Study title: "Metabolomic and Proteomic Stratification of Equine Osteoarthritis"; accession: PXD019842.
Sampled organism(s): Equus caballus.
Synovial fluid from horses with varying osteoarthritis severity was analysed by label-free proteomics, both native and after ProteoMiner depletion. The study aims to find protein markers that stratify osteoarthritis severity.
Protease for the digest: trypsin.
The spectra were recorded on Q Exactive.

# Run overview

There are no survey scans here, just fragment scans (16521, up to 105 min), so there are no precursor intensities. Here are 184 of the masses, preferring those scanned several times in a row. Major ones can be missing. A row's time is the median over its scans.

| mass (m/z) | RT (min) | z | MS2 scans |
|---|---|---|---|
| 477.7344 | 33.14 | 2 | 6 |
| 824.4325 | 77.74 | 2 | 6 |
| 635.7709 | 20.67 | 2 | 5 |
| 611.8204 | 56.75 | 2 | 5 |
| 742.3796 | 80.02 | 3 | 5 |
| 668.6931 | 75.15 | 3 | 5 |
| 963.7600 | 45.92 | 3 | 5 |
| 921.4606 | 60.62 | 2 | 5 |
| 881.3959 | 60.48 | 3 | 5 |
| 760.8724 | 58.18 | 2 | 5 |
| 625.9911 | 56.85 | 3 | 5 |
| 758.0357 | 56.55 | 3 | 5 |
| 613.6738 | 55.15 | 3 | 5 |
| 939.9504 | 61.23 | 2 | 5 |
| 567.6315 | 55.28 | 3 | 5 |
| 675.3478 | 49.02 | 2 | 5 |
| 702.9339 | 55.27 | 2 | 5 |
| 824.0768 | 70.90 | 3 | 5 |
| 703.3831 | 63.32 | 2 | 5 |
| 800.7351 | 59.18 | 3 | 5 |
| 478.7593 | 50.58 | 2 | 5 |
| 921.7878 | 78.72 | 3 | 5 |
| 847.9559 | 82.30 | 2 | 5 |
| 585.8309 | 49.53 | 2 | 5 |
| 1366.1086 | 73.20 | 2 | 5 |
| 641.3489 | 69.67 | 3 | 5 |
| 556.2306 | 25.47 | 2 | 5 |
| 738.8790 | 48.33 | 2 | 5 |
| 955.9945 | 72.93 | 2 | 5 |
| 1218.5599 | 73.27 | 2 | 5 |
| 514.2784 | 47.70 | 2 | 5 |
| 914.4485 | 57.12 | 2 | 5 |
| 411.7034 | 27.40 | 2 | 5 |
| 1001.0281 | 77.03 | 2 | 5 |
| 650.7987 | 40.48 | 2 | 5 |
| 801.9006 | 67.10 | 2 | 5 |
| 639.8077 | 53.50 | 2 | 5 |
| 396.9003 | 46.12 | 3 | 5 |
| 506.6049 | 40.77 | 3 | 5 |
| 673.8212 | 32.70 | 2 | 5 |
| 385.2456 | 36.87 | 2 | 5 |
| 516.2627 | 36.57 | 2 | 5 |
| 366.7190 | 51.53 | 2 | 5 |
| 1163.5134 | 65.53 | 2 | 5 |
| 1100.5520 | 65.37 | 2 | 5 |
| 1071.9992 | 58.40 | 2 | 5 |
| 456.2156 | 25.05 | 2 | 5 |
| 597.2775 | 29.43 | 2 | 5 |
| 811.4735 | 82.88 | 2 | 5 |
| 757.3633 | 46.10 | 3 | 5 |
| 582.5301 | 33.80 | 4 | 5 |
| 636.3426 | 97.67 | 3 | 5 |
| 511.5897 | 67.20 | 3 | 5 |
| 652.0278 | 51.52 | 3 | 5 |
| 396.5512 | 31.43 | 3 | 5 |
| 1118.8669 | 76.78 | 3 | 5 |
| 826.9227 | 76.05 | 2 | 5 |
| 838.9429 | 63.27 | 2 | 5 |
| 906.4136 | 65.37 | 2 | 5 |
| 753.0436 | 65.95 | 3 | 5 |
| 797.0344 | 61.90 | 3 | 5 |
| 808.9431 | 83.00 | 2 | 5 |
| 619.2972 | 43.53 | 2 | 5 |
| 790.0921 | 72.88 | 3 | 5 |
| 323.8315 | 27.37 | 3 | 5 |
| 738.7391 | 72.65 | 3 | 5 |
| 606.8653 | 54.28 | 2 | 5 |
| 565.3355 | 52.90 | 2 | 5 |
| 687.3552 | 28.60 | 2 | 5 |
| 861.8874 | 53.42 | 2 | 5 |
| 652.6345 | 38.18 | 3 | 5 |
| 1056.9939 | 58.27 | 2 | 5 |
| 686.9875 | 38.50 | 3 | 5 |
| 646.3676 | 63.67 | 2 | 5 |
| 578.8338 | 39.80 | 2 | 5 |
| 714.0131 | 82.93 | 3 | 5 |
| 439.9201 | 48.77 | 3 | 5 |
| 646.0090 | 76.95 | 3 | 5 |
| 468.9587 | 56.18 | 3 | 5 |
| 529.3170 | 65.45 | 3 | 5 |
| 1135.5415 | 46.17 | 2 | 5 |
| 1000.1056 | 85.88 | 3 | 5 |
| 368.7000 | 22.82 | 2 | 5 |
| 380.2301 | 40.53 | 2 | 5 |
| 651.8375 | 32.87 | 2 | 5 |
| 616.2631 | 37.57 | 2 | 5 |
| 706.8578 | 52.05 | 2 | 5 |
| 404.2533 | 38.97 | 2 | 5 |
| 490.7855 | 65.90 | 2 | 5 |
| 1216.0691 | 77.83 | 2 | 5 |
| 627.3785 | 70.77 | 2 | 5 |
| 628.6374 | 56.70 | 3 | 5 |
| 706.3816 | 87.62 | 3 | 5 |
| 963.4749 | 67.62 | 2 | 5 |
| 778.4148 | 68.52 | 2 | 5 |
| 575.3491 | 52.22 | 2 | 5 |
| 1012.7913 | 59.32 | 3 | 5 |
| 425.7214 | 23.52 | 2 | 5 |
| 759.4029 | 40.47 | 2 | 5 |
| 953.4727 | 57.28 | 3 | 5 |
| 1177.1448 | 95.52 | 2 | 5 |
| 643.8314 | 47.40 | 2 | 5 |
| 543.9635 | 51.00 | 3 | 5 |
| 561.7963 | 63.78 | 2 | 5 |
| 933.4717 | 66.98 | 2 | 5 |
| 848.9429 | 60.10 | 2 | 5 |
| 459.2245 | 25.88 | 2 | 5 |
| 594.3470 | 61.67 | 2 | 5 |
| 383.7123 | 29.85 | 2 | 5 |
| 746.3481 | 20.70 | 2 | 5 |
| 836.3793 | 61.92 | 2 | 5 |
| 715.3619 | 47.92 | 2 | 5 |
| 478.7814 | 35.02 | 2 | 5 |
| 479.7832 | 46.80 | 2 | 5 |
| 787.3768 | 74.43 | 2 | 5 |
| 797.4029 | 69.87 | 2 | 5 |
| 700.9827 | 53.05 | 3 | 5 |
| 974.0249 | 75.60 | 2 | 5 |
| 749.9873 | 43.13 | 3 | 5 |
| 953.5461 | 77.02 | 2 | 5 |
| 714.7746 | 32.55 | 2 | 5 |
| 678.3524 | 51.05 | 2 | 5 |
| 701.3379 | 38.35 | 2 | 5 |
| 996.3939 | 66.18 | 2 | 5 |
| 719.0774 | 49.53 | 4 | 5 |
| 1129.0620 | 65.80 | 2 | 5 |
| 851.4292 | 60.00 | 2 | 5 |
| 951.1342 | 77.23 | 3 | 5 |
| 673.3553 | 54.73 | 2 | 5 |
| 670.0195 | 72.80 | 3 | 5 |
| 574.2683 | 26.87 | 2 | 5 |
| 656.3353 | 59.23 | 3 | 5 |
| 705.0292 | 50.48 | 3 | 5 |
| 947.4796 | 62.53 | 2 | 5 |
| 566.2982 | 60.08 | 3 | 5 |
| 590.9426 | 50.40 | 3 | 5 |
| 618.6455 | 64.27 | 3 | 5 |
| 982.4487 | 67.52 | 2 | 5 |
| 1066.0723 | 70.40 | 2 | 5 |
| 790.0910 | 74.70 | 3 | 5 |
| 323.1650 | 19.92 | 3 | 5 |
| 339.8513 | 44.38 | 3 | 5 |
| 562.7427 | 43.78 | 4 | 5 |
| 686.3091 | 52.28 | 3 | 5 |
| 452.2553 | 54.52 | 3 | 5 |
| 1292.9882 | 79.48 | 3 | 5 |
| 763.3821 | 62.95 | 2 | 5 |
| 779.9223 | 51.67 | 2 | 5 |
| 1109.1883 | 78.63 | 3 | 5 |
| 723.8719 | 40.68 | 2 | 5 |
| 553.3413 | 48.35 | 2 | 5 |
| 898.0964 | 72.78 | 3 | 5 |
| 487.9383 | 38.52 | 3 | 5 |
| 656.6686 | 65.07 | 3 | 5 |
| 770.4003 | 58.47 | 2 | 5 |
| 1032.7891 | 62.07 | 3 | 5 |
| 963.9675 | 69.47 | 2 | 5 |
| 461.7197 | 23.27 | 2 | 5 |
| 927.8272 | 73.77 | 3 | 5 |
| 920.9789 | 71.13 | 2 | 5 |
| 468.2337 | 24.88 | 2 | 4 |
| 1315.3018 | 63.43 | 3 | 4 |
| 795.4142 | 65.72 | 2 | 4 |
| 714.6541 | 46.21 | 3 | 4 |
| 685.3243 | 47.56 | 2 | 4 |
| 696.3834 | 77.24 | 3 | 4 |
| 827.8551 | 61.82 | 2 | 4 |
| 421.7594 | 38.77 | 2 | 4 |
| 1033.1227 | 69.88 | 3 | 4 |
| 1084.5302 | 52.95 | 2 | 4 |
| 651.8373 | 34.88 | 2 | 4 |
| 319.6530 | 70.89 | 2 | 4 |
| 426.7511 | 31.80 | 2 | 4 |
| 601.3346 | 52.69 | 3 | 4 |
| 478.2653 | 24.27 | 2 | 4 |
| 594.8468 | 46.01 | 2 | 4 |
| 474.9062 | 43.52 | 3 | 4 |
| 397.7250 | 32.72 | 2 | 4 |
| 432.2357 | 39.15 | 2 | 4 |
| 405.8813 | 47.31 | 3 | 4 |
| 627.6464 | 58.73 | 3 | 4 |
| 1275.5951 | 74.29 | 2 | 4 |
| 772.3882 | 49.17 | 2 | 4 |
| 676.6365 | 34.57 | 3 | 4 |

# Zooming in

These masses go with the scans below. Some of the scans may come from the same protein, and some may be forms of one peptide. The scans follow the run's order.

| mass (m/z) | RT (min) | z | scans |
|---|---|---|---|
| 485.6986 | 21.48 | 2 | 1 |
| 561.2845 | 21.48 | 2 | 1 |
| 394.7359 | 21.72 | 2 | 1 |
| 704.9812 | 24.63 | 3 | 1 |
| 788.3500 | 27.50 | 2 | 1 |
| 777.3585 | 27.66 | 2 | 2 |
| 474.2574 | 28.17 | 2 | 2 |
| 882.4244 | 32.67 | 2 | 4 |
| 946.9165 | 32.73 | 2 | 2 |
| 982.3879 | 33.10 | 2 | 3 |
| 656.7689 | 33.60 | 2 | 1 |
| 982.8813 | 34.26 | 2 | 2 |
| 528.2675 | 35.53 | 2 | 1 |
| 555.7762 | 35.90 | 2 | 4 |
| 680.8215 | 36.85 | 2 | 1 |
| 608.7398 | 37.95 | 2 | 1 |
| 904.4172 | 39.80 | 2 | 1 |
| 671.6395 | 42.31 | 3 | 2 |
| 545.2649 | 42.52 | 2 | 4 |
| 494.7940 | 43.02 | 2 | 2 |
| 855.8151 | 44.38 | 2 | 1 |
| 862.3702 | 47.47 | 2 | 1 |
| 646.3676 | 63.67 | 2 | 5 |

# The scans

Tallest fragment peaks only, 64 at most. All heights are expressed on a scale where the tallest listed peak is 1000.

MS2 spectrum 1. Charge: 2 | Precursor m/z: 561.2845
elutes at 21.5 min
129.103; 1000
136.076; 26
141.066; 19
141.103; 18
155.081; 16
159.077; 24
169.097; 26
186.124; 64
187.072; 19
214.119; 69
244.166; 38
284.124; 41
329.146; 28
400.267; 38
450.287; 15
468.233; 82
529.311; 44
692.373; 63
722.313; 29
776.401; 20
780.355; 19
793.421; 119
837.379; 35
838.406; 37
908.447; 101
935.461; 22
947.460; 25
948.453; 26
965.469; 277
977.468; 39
Leading candidate: (+57.02)-VGDTYERPK (fairly high, 85%)
Labelled peaks: a1 (129.10) | y8 (965.47) | y6 (793.42) | y7 (908.45) | b2 (214.12) | a2 (186.12) | y5 (692.37) | y4 (529.31) | y2 (244.17) | y3 (400.27) | b3 (329.15) | immonium Y (136.08) | y8-18 (947.46) | y6-17 (776.40)

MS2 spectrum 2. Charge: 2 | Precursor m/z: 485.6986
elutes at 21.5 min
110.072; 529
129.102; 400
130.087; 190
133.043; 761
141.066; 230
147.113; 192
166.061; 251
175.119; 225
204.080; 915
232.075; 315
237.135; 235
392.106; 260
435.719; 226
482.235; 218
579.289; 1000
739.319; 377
Leading candidate: C(+57.02)AC(+57.02)PSGYR (high, 99%)
Labelled peaks: y5 (579.29) | a2 (204.08) | a1 (133.04) | y6 (739.32) | b2 (232.08) | b3 (392.11) | y1 (175.12) | y4 (482.24)

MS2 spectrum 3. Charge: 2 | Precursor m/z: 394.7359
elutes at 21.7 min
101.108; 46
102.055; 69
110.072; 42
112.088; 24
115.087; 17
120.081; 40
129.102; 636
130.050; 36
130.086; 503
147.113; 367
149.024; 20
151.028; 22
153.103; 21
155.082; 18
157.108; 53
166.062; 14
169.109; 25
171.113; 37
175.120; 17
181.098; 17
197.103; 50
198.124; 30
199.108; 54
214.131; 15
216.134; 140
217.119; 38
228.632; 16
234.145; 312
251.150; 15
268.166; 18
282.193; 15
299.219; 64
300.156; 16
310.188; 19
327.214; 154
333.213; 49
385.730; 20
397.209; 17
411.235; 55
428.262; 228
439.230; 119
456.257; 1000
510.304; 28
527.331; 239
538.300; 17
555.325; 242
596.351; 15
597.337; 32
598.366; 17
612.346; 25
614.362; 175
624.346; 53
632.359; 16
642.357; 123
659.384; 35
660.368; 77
Leading candidate: RGLEVSK (high, 99%)
Labelled peaks: b4 (456.26) | y1-18 (129.10) | y1-17 (130.09) | y1 (147.11) | y2 (234.15) | b5 (555.33) | a5 (527.33) | a4 (428.26) | a6 (614.36) | b3 (327.21) | y2-18 (216.13) | b6 (642.36) | b4-17 (439.23) | immonium E (102.06) | a3 (299.22) | b6-18 (624.35) | b2-17 (197.10) | y3 (333.21) | immonium K (101.11) | y2-17 (217.12) | int. GL (171.11) | immonium R-17 (112.09) | prec-18^2 (385.73) | b3-17 (310.19) | b5-17 (538.30) | y6 (632.36) | int. GLE (300.16) | b4^2 (228.63) | b2 (214.13)

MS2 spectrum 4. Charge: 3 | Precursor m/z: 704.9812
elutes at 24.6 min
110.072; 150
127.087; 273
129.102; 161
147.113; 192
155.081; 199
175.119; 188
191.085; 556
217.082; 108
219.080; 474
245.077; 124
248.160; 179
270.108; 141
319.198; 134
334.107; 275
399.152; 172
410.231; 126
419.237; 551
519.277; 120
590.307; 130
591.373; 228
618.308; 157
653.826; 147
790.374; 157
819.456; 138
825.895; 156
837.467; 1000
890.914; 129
Leading candidate: M(+15.99)ADEAGSEAGPEDPRGAHATK (high, 99%)
Labelled peaks: y8 (837.47) | a2 (191.09) | y8^2 (419.24) | b2 (219.08) | b3 (334.11) | b2-64 (155.08) | y1 (147.11) | y2 (248.16) | b4-64 (399.15) | y1-18 (129.10) | y12^2 (618.31) | y16^2 (790.37) | y17^2 (825.90) | immonium H (110.07) | y13^2 (653.83) | b3-64 (270.11) | y8-18 (819.46) | y3 (319.20) | y8-18^2 (410.23) | int. DE (245.08) | int. PRGAH (519.28) | int. SE (217.08)

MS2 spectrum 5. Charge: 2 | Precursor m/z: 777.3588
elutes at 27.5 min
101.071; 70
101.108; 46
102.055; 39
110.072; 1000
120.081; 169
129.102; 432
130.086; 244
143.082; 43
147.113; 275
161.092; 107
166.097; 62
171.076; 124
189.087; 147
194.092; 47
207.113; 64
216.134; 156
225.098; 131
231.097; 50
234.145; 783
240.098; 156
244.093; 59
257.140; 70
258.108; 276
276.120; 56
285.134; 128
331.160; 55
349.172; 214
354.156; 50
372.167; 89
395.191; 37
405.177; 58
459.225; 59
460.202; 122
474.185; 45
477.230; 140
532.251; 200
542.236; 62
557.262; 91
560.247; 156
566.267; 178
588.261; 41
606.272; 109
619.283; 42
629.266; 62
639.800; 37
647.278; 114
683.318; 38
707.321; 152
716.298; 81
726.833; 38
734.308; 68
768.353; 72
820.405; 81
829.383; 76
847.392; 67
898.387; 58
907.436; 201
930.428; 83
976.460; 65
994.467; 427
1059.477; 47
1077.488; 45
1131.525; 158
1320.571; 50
Leading candidate: TSSFHSSLTEQDSK (high, 99%)
Labelled peaks: immonium H (110.07) | y2 (234.15) | y1-18 (129.10) | y9 (994.47) | b3-18 (258.11) | y1 (147.11) | y1-17 (130.09) | y3 (349.17) | y8 (907.44) | a5 (532.25) | y10^2 (566.27) | immonium F (120.08) | y10 (1131.53) | y2-18 (216.13) | b5 (560.25) | y6 (707.32) | b2 (189.09) | y4 (477.23) | int. HS (225.10) | int. FH (285.13) | b2-18 (171.08) | y4-17 (460.20) | b6 (647.28) | y5 (606.27) | a2 (161.09) | y10-18^2 (557.26) | int. SFH (372.17) | b9-18 (930.43) | b7-18 (716.30) | y7 (820.41) | b8-18 (829.38) | prec-18^2 (768.35) | immonium Q (101.07) | int. FH-28 (257.14) | b7 (734.31) | b8 (847.39) | y9-18 (976.46) | b6-18 (629.27) | b5-18 (542.24) | int. QD (244.09) | b4-18 (405.18) | b3 (276.12) | y3-18 (331.16) | int. SFH-18 (354.16) | int. TE (231.10) | b12 (1320.57) | b10-18 (1059.48) | immonium K (101.11) | int. TEQD (474.19) | b10 (1077.49) | a6 (619.28) | y5-18 (588.26) | immonium E (102.06) | y12^2 (683.32) | y13^2 (726.83) | y11^2 (639.80)

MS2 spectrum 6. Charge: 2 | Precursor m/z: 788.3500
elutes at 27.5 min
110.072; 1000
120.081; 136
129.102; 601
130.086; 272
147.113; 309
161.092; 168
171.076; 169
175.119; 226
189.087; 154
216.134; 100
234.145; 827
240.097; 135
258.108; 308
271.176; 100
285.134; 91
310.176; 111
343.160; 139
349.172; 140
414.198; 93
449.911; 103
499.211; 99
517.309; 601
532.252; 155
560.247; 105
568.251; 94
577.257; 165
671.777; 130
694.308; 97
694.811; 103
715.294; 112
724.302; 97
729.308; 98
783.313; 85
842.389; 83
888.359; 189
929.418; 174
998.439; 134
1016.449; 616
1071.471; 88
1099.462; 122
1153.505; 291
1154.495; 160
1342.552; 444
Against scan 5, this peptide measures about 21.98 Da heavier. Shared peaks include scan 5's b2, b5, y1, y2 and y3. Moved by the same mass: that scan's b10 to 1099.46, b12 to 1342.55, y6 to 729.31, y7 to 842.39, y8 to 929.42.
Leading candidate: TSSFHSSLTEQDSK, carrying a sodium ion in place of a proton (+21.982 Da) at an undetermined site (fairly high, 90%)
Labelled peaks: immonium H (110.07) | y2 (234.15) | y9 (1016.45) | y1-18 (129.10) | b12 (1342.55) | y1 (147.11) | b3-18 (258.11) | y10 (1153.51) | y1-17 (130.09) | y8 (929.42) | b2-18 (171.08) | a2 (161.09) | y10^2 (577.26) | a5 (532.25) | b2 (189.09) | y3 (349.17) | immonium F (120.08) | y9-18 (998.44) | b12^2 (671.78) | b10 (1099.46) | b13^2 (715.29) | b5 (560.25) | y12^2 iso1 (694.81) | y2-18 (216.13) | y6 (729.31) | y12^2 (694.31) | y10-18^2 (568.25) | int. FH (285.13) | a10 (1071.47) | y7 (842.39)

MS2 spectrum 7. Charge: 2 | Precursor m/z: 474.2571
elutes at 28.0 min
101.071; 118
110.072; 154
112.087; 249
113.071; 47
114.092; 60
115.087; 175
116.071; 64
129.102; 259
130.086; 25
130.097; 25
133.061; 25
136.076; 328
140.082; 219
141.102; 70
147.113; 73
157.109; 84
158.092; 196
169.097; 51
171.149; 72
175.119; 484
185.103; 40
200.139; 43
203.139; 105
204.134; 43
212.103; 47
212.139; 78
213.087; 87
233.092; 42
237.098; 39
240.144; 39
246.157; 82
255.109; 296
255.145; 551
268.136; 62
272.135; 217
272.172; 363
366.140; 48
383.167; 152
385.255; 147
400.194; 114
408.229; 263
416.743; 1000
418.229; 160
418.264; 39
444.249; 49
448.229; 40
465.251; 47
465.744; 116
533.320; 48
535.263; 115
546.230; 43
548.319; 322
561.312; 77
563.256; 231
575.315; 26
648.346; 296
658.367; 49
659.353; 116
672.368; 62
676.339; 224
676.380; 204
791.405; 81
Leading candidate: DRQYLPR (high, 99%)
Labelled peaks: y6^2 (416.74) | y2-17 (255.15) | y1 (175.12) | y2 (272.17) | immonium Y (136.08) | y4 (548.32) | a5 (648.35) | b2-17 (255.11) | y6-17^2 (408.23) | immonium R-17 (112.09) | b4 (563.26) | b5 (676.34) | b2 (272.14) | y5 (676.38) | y1-17 (158.09) | b3-17 (383.17) | y3 (385.26) | immonium Q (101.07) | y5-17 (659.35) | prec-17^2 (465.74) | a4 (535.26) | b3 (400.19) | y1-18 (157.11) | int. RQYL (561.31) | prec-18^2 (465.25) | b4-17 (546.23) | int. RQY (448.23)

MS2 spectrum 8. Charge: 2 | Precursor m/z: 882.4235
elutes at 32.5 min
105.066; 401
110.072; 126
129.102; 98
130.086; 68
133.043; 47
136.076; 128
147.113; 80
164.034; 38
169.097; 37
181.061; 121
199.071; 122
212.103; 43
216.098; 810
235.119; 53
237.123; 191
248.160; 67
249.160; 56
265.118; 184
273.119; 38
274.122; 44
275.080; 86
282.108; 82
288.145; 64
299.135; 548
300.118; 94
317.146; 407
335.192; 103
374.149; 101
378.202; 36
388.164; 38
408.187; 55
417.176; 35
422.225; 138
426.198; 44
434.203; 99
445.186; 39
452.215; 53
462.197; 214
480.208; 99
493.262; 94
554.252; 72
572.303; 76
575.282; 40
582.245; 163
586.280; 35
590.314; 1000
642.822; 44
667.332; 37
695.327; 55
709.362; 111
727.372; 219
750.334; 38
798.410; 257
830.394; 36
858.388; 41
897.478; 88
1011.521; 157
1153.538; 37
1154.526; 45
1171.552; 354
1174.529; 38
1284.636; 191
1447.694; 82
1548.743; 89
Leading candidate: SQTYIC(+57.02)NVAHPASSTK (high, 99%)
Labelled peaks: y6 (590.31) | b2 (216.10) | b3-18 (299.14) | b3 (317.15) | y11 (1171.55) | y8 (798.41) | y7 (727.37) | b4-18 (462.20) | y12 (1284.64) | int. TY-28 (237.12) | int. TY (265.12) | y10 (1011.52) | y4 (422.23) | immonium Y (136.08) | immonium H (110.07) | b2-17 (199.07) | y7-18 (709.36) | y3 (335.19) | int. C(+57.02)NV (374.15) | b4 (480.21) | y1-18 (129.10) | y5 (493.26) | b3-17 (300.12) | y14 (1548.74) | y9 (897.48) | int. C(+57.02)N (275.08) | y13 (1447.69) | y1 (147.11) | y6-18 (572.30) | y1-17 (130.09) | y2 (248.16) | a4 (452.22) | int. HP (235.12) | immonium C(cam) (133.04) | y11-17 (1154.53) | y12^2 (642.82) | int. IC(+57.02) (274.12) | b5-18 (575.28) | int. C(+57.02)NVA (445.19) | b10 (1174.53) | b14-17^2 (750.33) | int. IC(+57.02)N (388.16) | y11-18 (1153.54) | int. PA (169.10) | y15-17^2 (830.39) | int. TYI (378.20) | y11^2 (586.28)

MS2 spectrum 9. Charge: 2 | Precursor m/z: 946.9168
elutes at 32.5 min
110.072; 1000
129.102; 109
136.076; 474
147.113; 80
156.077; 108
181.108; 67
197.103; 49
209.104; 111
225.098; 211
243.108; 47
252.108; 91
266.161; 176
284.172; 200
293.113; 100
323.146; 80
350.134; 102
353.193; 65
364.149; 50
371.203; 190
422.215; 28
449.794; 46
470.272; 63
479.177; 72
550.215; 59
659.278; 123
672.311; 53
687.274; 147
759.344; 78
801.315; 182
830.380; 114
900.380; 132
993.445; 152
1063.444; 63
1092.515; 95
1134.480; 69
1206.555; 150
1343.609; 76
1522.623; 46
Leading candidate: ADYEAHNVYAC(+57.02)EVSHK (high, 99%)
Labelled peaks: immonium H (110.07) | immonium Y (136.08) | int. SH (225.10) | y2 (284.17) | y3 (371.20) | b7 (801.32) | y2-18 (266.16) | y8 (993.45) | y10 (1206.56) | b6 (687.27) | b8 (900.38) | a6 (659.28) | y7 (830.38) | int. AH (209.10) | y1-18 (129.10) | b3 (350.13) | int. YE (293.11) | y9 (1092.52) | int. HN (252.11) | int. AHN (323.15) | y1 (147.11) | y6 (759.34) | y11 (1343.61) | b4 (479.18) | b10 (1134.48) | int. AH-28 (181.11) | y3-18 (353.19) | b9 (1063.44) | y4 (470.27) | b5 (550.22) | y11^2 (672.31) | int. YEA (364.15) | int. SH-28 (197.10) | b13 (1522.62) | int. AHNV (422.22)

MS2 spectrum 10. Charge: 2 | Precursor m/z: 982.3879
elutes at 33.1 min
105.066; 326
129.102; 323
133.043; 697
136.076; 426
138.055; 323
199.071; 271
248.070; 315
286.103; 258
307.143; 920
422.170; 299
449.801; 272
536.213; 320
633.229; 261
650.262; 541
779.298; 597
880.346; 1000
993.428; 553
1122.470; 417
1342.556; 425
Leading candidate: ESSC(+57.02)GTGYELTENNDC(+57.02)K (high, 99%)
Labelled peaks: y7 (880.35) | y2 (307.14) | immonium C(cam) (133.04) | y6 (779.30) | y8 (993.43) | y5 (650.26) | immonium Y (136.08) | y11 (1342.56) | y9 (1122.47) | y1-18 (129.10) | y4 (536.21) | int. SC(+57.02) (248.07) | y3 (422.17) | b2-18 (199.07) | y5-17 (633.23) | b3-18 (286.10)

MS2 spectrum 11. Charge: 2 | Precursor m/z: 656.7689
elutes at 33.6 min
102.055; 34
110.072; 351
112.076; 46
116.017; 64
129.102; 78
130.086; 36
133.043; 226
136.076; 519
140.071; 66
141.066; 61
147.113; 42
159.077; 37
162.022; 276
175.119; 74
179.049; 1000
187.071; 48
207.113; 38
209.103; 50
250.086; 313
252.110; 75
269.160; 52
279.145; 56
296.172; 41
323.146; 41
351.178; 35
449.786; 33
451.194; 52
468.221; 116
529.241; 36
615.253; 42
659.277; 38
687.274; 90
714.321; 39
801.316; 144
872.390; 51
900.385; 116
Against scan 9, the neutral mass is about 580.30 Da lighter. Recurring here: scan 9's b6, b7 and b8. Shifted by that mass: that scan's y6 to 179.05 (y1 here), y7 to 250.09 (y2 here).
Leading candidate: ADYEAHNVYAC(+57.02) (high, 99%)
Labelled peaks: y1 (179.05) | immonium Y (136.08) | immonium H (110.07) | y2 (250.09) | immonium C(cam) (133.04) | b7 (801.32) | b8 (900.39) | b6 (687.27) | int. HN (252.11) | a8 (872.39) | int. AH (209.10) | b2 (187.07) | int. AHN (323.15) | a6 (659.28) | a2 (159.08) | int. HNV (351.18) | immonium E (102.06)

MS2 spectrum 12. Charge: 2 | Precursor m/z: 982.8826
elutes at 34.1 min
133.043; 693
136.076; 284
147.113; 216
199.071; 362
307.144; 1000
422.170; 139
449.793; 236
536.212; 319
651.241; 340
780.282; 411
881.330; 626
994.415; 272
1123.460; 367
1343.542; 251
Against scan 10, the neutral mass is about 0.99 Da heavier. Recurring here: scan 10's y2, y3 and y4. Moved by the same mass: that scan's y5 to 651.24, y6 to 780.28, y7 to 881.33, y8 to 994.42, y9 to 1123.46.
Leading candidate: ESSC(+57.02)GTGYELTEN(+0.98)NDC(+57.02)K (fairly high, 85%); else ESSC(+57.02)GTGYELTENN(+0.98)DC(+57.02)K (very low, 10%)
The fragments leave the site open.
Labelled peaks (best match): y2 (307.14) | immonium C(cam) (133.04) | y7 (881.33) | y6 (780.28) | y9 (1123.46) | b2-18 (199.07) | y5 (651.24) | y4 (536.21) | immonium Y (136.08) | y8 (994.42) | y11 (1343.54) | y1 (147.11) | y3 (422.17)

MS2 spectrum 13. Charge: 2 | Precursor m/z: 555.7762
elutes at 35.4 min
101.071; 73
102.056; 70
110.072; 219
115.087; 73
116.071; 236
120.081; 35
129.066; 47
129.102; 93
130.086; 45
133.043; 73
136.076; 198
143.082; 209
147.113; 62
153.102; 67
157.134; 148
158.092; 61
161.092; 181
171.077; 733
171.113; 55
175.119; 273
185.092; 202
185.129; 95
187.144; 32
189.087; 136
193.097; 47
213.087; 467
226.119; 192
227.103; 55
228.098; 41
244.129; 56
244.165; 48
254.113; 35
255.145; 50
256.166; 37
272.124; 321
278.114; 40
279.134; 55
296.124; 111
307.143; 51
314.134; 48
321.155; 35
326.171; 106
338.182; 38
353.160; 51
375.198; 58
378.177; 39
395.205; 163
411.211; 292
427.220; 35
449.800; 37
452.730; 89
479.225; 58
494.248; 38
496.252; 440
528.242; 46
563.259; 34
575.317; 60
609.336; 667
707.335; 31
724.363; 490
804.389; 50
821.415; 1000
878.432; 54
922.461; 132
Leading candidate: STTPDITGYR (high, 99%)
Labelled peaks: y7 (821.42) | b2-18 (171.08) | y5 (609.34) | y6 (724.36) | int. PD (213.09) | y4 (496.25) | b3-18 (272.12) | y7^2 (411.21) | y1 (175.12) | int. PD-28 (185.09) | immonium Y (136.08) | a2 (161.09) | y3 (395.21) | b2 (189.09) | y8 (922.46) | int. TPD-18 (296.12) | int. PDI (326.17) | y8-18^2 (452.73) | y1-17 (158.09) | y4-17 (479.23) | y7-17 (804.39) | int. TPD (314.13) | y3-17 (378.18) | y2 (338.18) | y2-17 (321.16) | int. TPDI (427.22) | y6-17 (707.34)

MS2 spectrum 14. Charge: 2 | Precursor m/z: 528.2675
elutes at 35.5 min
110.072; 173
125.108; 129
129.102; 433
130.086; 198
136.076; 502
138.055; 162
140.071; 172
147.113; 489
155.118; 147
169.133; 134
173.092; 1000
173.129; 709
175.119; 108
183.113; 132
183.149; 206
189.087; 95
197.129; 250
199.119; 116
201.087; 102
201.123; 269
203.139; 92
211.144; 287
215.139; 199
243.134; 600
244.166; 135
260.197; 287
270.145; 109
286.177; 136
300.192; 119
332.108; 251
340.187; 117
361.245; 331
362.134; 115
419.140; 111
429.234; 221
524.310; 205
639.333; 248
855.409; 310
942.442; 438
Leading candidate: LSSEDYTLK (high, 99%)
Labelled peaks: a2 (173.13) | immonium Y (136.08) | y1 (147.11) | y8 (942.44) | y1-18 (129.10) | y3 (361.25) | y7 (855.41) | y2 (260.20) | b2 (201.12) | int. SED (332.11) | int. TL-18 (197.13) | y5 (639.33) | y4 (524.31) | int. TL (215.14) | y1-17 (130.09) | b2-18 (183.11) | int. SSED (419.14) | b3-18 (270.15)

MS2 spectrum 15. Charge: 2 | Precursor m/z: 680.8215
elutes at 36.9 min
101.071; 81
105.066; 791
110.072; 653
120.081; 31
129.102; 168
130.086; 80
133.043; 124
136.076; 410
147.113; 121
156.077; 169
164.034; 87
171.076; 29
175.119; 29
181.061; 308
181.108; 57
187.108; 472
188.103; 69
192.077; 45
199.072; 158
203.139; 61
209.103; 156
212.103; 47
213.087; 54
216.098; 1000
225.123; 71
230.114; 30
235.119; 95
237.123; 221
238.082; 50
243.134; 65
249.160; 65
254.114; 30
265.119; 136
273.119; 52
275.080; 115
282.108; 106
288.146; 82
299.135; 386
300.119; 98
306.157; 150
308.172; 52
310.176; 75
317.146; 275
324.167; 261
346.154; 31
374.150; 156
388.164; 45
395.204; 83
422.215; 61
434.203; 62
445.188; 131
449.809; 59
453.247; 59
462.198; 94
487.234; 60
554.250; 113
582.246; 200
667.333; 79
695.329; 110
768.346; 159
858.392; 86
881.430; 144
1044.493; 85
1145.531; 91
Relative to scan 8, the neutral mass is about 403.20 Da lighter. Recurring here: scan 8's b2 and b3. Shifted by that mass: scan 8's y6 to 187.11 (y2 here), y7 to 324.17 (y3 here), y8 to 395.20 (y4 here), y11 to 768.35 (y7 here), y12 to 881.43 (y8 here).
Leading candidate: SQTYIC(+57.02)NVAHPA (high, 99%)
Labelled peaks: b2 (216.10) | immonium H (110.07) | y2 (187.11) | immonium Y (136.08) | b3-18 (299.14) | b3 (317.15) | y3 (324.17) | int. TY-28 (237.12) | y7 (768.35) | b2-17 (199.07) | int. C(+57.02)NV (374.15) | int. AH (209.10) | y3-18 (306.16) | y8 (881.43) | int. TY (265.12) | int. C(+57.02)NVA (445.19) | immonium C(cam) (133.04) | int. C(+57.02)N (275.08) | b3-17 (300.12) | int. HP (235.12) | b4-18 (462.20) | y10 (1145.53) | y9 (1044.49) | y4 (395.20) | immonium Q (101.07) | a2 (188.10) | int. NVAH (422.22) | int. IC(+57.02)NV (487.23) | int. AH-28 (181.11) | int. VAH (308.17) | int. QT-18 (212.10) | int. IC(+57.02)N (388.16) | int. QT (230.11)

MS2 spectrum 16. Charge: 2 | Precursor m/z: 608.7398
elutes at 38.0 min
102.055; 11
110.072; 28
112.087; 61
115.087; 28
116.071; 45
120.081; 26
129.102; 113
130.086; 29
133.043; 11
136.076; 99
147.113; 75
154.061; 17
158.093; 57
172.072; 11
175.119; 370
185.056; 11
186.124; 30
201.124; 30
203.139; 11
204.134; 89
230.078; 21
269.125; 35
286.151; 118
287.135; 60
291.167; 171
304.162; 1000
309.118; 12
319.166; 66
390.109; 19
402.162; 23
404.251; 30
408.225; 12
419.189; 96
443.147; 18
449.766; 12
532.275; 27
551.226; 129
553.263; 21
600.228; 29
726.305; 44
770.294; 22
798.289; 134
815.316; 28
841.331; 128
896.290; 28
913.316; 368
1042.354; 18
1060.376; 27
Leading candidate: none found

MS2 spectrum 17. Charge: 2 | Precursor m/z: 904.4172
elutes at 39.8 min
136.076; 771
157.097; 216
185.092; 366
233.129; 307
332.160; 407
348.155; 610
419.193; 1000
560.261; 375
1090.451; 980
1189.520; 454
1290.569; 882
Leading candidate: SPYAVTVGQAC(+57.02)NPGAC(+57.02)R (fairly high, 90%)
Labelled peaks: b4 (419.19) | y10 (1090.45) | y12 (1290.57) | immonium Y (136.08) | b3 (348.16) | y11 (1189.52) | int. PYA (332.16) | y5 (560.26) | b2 (185.09) | a2 (157.10)

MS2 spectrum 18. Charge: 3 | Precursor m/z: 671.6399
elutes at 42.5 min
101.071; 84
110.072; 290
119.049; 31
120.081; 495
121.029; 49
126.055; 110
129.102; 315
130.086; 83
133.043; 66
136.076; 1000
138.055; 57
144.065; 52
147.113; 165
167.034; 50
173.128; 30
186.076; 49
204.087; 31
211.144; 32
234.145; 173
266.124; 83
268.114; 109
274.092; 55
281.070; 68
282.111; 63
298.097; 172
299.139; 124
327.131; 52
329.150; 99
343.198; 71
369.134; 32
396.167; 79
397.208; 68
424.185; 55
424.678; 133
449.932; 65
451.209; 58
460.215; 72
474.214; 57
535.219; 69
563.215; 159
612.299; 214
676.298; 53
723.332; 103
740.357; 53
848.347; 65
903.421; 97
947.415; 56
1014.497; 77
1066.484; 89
Leading candidate: C(+57.02)HAGHLN(+0.98)GVYYQGGTYSK (high, 98%)
Labelled peaks: immonium Y (136.08) | y1-18 (129.10) | immonium H (110.07) | y6 (612.30) | y2 (234.15) | b2 (298.10) | y1 (147.11) | b5 (563.22) | b8^2 (424.68) | y7-17 (723.33) | y8 (903.42) | y9 (1066.48) | immonium Q (101.07) | int. HAG (266.12) | y1-17 (130.09) | b7^2 (396.17) | a5 (535.22) | y3 (397.21) | a1 (133.04) | b8 (848.35) | b5^2 (282.11) | b9^2 (474.21) | b9 (947.42) | y7 (740.36) | b6 (676.30) | b3 (369.13)

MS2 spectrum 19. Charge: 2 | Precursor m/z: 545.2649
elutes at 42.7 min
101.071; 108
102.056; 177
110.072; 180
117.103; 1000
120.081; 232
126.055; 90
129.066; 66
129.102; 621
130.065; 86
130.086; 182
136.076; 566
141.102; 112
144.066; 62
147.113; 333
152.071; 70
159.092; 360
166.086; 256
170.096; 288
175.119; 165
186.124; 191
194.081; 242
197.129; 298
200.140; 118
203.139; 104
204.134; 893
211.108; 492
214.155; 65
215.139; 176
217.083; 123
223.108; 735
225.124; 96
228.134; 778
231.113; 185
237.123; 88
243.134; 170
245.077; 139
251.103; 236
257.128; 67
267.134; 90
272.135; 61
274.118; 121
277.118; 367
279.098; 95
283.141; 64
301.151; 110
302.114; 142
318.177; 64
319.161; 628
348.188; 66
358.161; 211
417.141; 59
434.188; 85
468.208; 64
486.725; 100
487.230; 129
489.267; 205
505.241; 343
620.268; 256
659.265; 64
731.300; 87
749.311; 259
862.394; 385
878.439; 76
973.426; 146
Leading candidate: VQLEDWN(+0.98)GK (high, 98%)
Labelled peaks: y2 (204.13) | b2 (228.13) | y3 (319.16) | y1-18 (129.10) | b2-17 (211.11) | y7 (862.39) | immonium W (159.09) | y4 (505.24) | y1 (147.11) | y6 (749.31) | y5 (620.27) | int. LED (358.16) | y2-18 (186.12) | y1-17 (130.09) | immonium E (102.06) | y8-17 (973.43) | y4-18 (487.23) | a2 (200.14) | y3-18 (301.15) | immonium Q (101.07) | y8-18^2 (486.73) | y6-18 (731.30) | int. DWN(+0.98) (417.14)

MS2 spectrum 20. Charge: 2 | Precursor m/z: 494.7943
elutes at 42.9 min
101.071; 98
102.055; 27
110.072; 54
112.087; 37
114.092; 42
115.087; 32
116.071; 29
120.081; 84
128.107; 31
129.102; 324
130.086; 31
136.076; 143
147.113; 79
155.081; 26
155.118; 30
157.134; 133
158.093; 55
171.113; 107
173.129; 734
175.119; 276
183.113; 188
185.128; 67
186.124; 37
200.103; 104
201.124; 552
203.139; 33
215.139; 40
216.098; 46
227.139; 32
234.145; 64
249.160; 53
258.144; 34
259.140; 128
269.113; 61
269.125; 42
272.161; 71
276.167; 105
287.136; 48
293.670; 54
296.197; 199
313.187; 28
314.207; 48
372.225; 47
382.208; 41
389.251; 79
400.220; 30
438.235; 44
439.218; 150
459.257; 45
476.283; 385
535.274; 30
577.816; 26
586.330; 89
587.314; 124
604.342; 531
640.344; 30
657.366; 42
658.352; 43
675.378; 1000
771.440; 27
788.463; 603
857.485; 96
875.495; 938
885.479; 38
Leading candidate: ISLAQSLTR (high, 99%)
Labelled peaks: y6 (675.38) | y8 (875.50) | a2 (173.13) | y7 (788.46) | b2 (201.12) | y5 (604.34) | y4 (476.28) | y1 (175.12) | b3-18 (296.20) | b2-18 (183.11) | int. LA-28 (157.13) | y2-17 (259.14) | y5-17 (587.31) | y2 (276.17) | int. AQ (200.10) | immonium Q (101.07) | y8-18 (857.49) | y5-18 (586.33) | y3 (389.25) | int. SLA (272.16) | int. LA (185.13) | y1-17 (158.09) | y5-18^2 (293.67) | b3 (314.21) | int. AQS (287.14) | y3-17 (372.23) | int. QS (216.10) | y4-17 (459.26) | y6-17 (658.35) | int. AQS-18 (269.13) | y6-18 (657.37) | int. LT (215.14) | immonium R-17 (112.09) | int. SLAQ (400.22) | int. LAQ (313.19) | y7-17 (771.44)

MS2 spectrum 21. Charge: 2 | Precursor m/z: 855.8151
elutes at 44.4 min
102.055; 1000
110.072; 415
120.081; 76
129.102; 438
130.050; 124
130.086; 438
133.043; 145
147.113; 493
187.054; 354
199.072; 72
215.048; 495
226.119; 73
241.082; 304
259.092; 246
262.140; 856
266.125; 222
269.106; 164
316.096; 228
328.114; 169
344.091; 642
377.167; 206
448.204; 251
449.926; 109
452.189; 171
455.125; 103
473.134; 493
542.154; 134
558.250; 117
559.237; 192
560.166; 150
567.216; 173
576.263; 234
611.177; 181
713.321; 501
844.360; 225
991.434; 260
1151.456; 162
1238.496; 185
Leading candidate: C(+39.99)AEESC(+57.02)FMHQADDK (medium, 75%)
Labelled peaks: immonium E (102.06) | y2 (262.14) | b3 (344.09) | y6 (713.32) | b2 (215.05) | y1 (147.11) | b4 (473.13) | y1-17 (130.09) | y1-18 (129.10) | immonium H (110.07) | a2 (187.05) | int. EE-18 (241.08) | y8 (991.43) | y4 (448.20) | int. EE (259.09) | y5 (576.26) | a3 (316.10) | y7 (844.36) | int. HQ (266.13) | y3 (377.17) | y5-17 (559.24) | y10 (1238.50) | int. HQAD (452.19) | int. MH (269.11) | y9 (1151.46) | b5 (560.17) | immonium C(cam) (133.04) | b5-18 (542.15) | y5-18 (558.25) | b4-18 (455.13) | immonium F (120.08)

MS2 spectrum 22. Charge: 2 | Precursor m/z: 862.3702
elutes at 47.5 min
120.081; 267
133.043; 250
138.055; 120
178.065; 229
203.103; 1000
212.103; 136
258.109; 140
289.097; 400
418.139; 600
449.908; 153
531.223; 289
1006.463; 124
Leading candidate: C(+57.02)QEILSVDC(+57.02)STNNPS (fairly high, 90%)
Labelled peaks: y2 (203.10) | b3 (418.14) | b2 (289.10) | b4 (531.22) | a1 (133.04) | int. QE (258.11) | int. NP (212.10)

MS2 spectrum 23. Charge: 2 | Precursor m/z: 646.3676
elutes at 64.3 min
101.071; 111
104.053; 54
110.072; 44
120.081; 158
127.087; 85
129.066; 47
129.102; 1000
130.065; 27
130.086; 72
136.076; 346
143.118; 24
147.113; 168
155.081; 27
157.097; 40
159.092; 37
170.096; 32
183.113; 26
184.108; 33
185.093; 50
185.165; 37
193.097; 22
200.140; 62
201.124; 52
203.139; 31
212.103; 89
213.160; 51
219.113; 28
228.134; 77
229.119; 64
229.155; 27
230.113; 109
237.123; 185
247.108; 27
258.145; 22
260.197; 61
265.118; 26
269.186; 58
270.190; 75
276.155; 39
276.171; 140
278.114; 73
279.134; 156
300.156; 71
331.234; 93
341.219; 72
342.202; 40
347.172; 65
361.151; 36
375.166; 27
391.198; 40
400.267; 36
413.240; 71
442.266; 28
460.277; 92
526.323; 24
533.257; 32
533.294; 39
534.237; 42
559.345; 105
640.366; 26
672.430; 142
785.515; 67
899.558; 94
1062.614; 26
Leading candidate: GATYNIIVEALK (high, 99%)
Labelled peaks: y1-18 (129.10) | immonium Y (136.08) | y1 (147.11) | y6 (672.43) | a2 (101.07) | b3 (230.11) | y5 (559.35) | y8 (899.56) | y3 (331.23) | y4 (460.28) | b3-18 (212.10) | y1-17 (130.09) | int. NII (341.22) | int. VEA (300.16) | int. IVEA (413.24) | y7 (785.52) | y2 (260.20) | b2 (129.07) | int. YNI (391.20) | int. IVE (342.20) | y4-18 (442.27) | b4-18 (375.17) | y9 (1062.61)

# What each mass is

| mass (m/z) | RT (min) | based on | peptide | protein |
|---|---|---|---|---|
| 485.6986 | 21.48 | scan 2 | C(+57.02)AC(+57.02)PSGYR | FBLN7 |
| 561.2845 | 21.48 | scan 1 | (+57.02)-VGDTYERPK | FN1 |
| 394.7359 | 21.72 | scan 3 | RGLEVSK | CORO1B |
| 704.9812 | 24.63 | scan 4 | M(+15.99)ADEAGSEAGPEDPRGAHATK | FGA |
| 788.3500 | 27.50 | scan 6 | TSSFHSSLTEQDSK with a sodium ion in place of a proton (+21.982 Da) (unlocalised) | Ig-like domain-containing protein (A0A3Q2LJM7) |
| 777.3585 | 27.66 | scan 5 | TSSFHSSLTEQDSK | Ig-like domain-containing protein (A0A3Q2LJM7) |
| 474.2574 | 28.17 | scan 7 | DRQYLPR | FGA |
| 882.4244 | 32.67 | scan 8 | SQTYIC(+57.02)NVAHPASSTK | IGHM |
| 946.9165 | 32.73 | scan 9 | ADYEAHNVYAC(+57.02)EVSHK | Ig-like domain-containing protein (A0A3Q2LJM7) |
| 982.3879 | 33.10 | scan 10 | ESSC(+57.02)GTGYELTENNDC(+57.02)K | FBLN1 |
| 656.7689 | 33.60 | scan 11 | ADYEAHNVYAC(+57.02) | Ig-like domain-containing protein (A0A3Q2LJM7) |
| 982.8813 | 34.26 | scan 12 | ESSC(+57.02)GTGYELTEN(+0.98)NDC(+57.02)K (site uncertain) | FBLN1 |
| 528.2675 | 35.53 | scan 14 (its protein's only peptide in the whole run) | LSSEDYTLK | CTSD (rests on one peptide) |
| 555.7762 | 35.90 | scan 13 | STTPDITGYR | FN1 |
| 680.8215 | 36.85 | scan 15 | SQTYIC(+57.02)NVAHPA | IGHM |
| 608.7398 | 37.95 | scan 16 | unknown | - |
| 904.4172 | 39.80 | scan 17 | SPYAVTVGQAC(+57.02)NPGAC(+57.02)R | FLNA |
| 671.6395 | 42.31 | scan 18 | C(+57.02)HAGHLN(+0.98)GVYYQGGTYSK | FGG |
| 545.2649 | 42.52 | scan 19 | VQLEDWN(+0.98)GK | FGG |
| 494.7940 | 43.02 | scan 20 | ISLAQSLTR | Complement C3 (A0A9L0RG95) |
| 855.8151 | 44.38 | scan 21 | C(+39.99)AEESC(+57.02)FMHQADDK (uncertain) | Complement C3 (A0A9L0RG95), if the peptide is right |
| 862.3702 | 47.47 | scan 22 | C(+57.02)QEILSVDC(+57.02)STNNPS | CLU |
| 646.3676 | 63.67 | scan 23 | GATYNIIVEALK | FN1 |

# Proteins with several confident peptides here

- Scans 1, 13 and 23: 3 peptides of Fibronectin (FN1, Q28377). These scans cover residues 108-116, 1198-1207 and 2256-2267 of its 2477 residues.
- Scans 4 and 7: 2 peptides of Fibrinogen alpha chain (FGA, A0A3Q2HTG2). These scans cover residues 214-220 and 689-709 of its 733 residues.
- Scans 5, 6, 9 and 11: 3 peptides of Ig-like domain-containing protein (A0A3Q2LJM7). These scans cover residues 86-99 and 114-129 of its 144 residues.
- Scans 8 and 15: 2 peptides of Immunoglobulin heavy constant mu (IGHM, A0A5F5PLA4). These scans cover residues 208-223 of its 525 residues.
- Scans 18 and 19: 2 peptides of Fibrinogen gamma chain (FGG, F6W2Y1). These scans cover residues 281-289 and 372-389 of its 444 residues.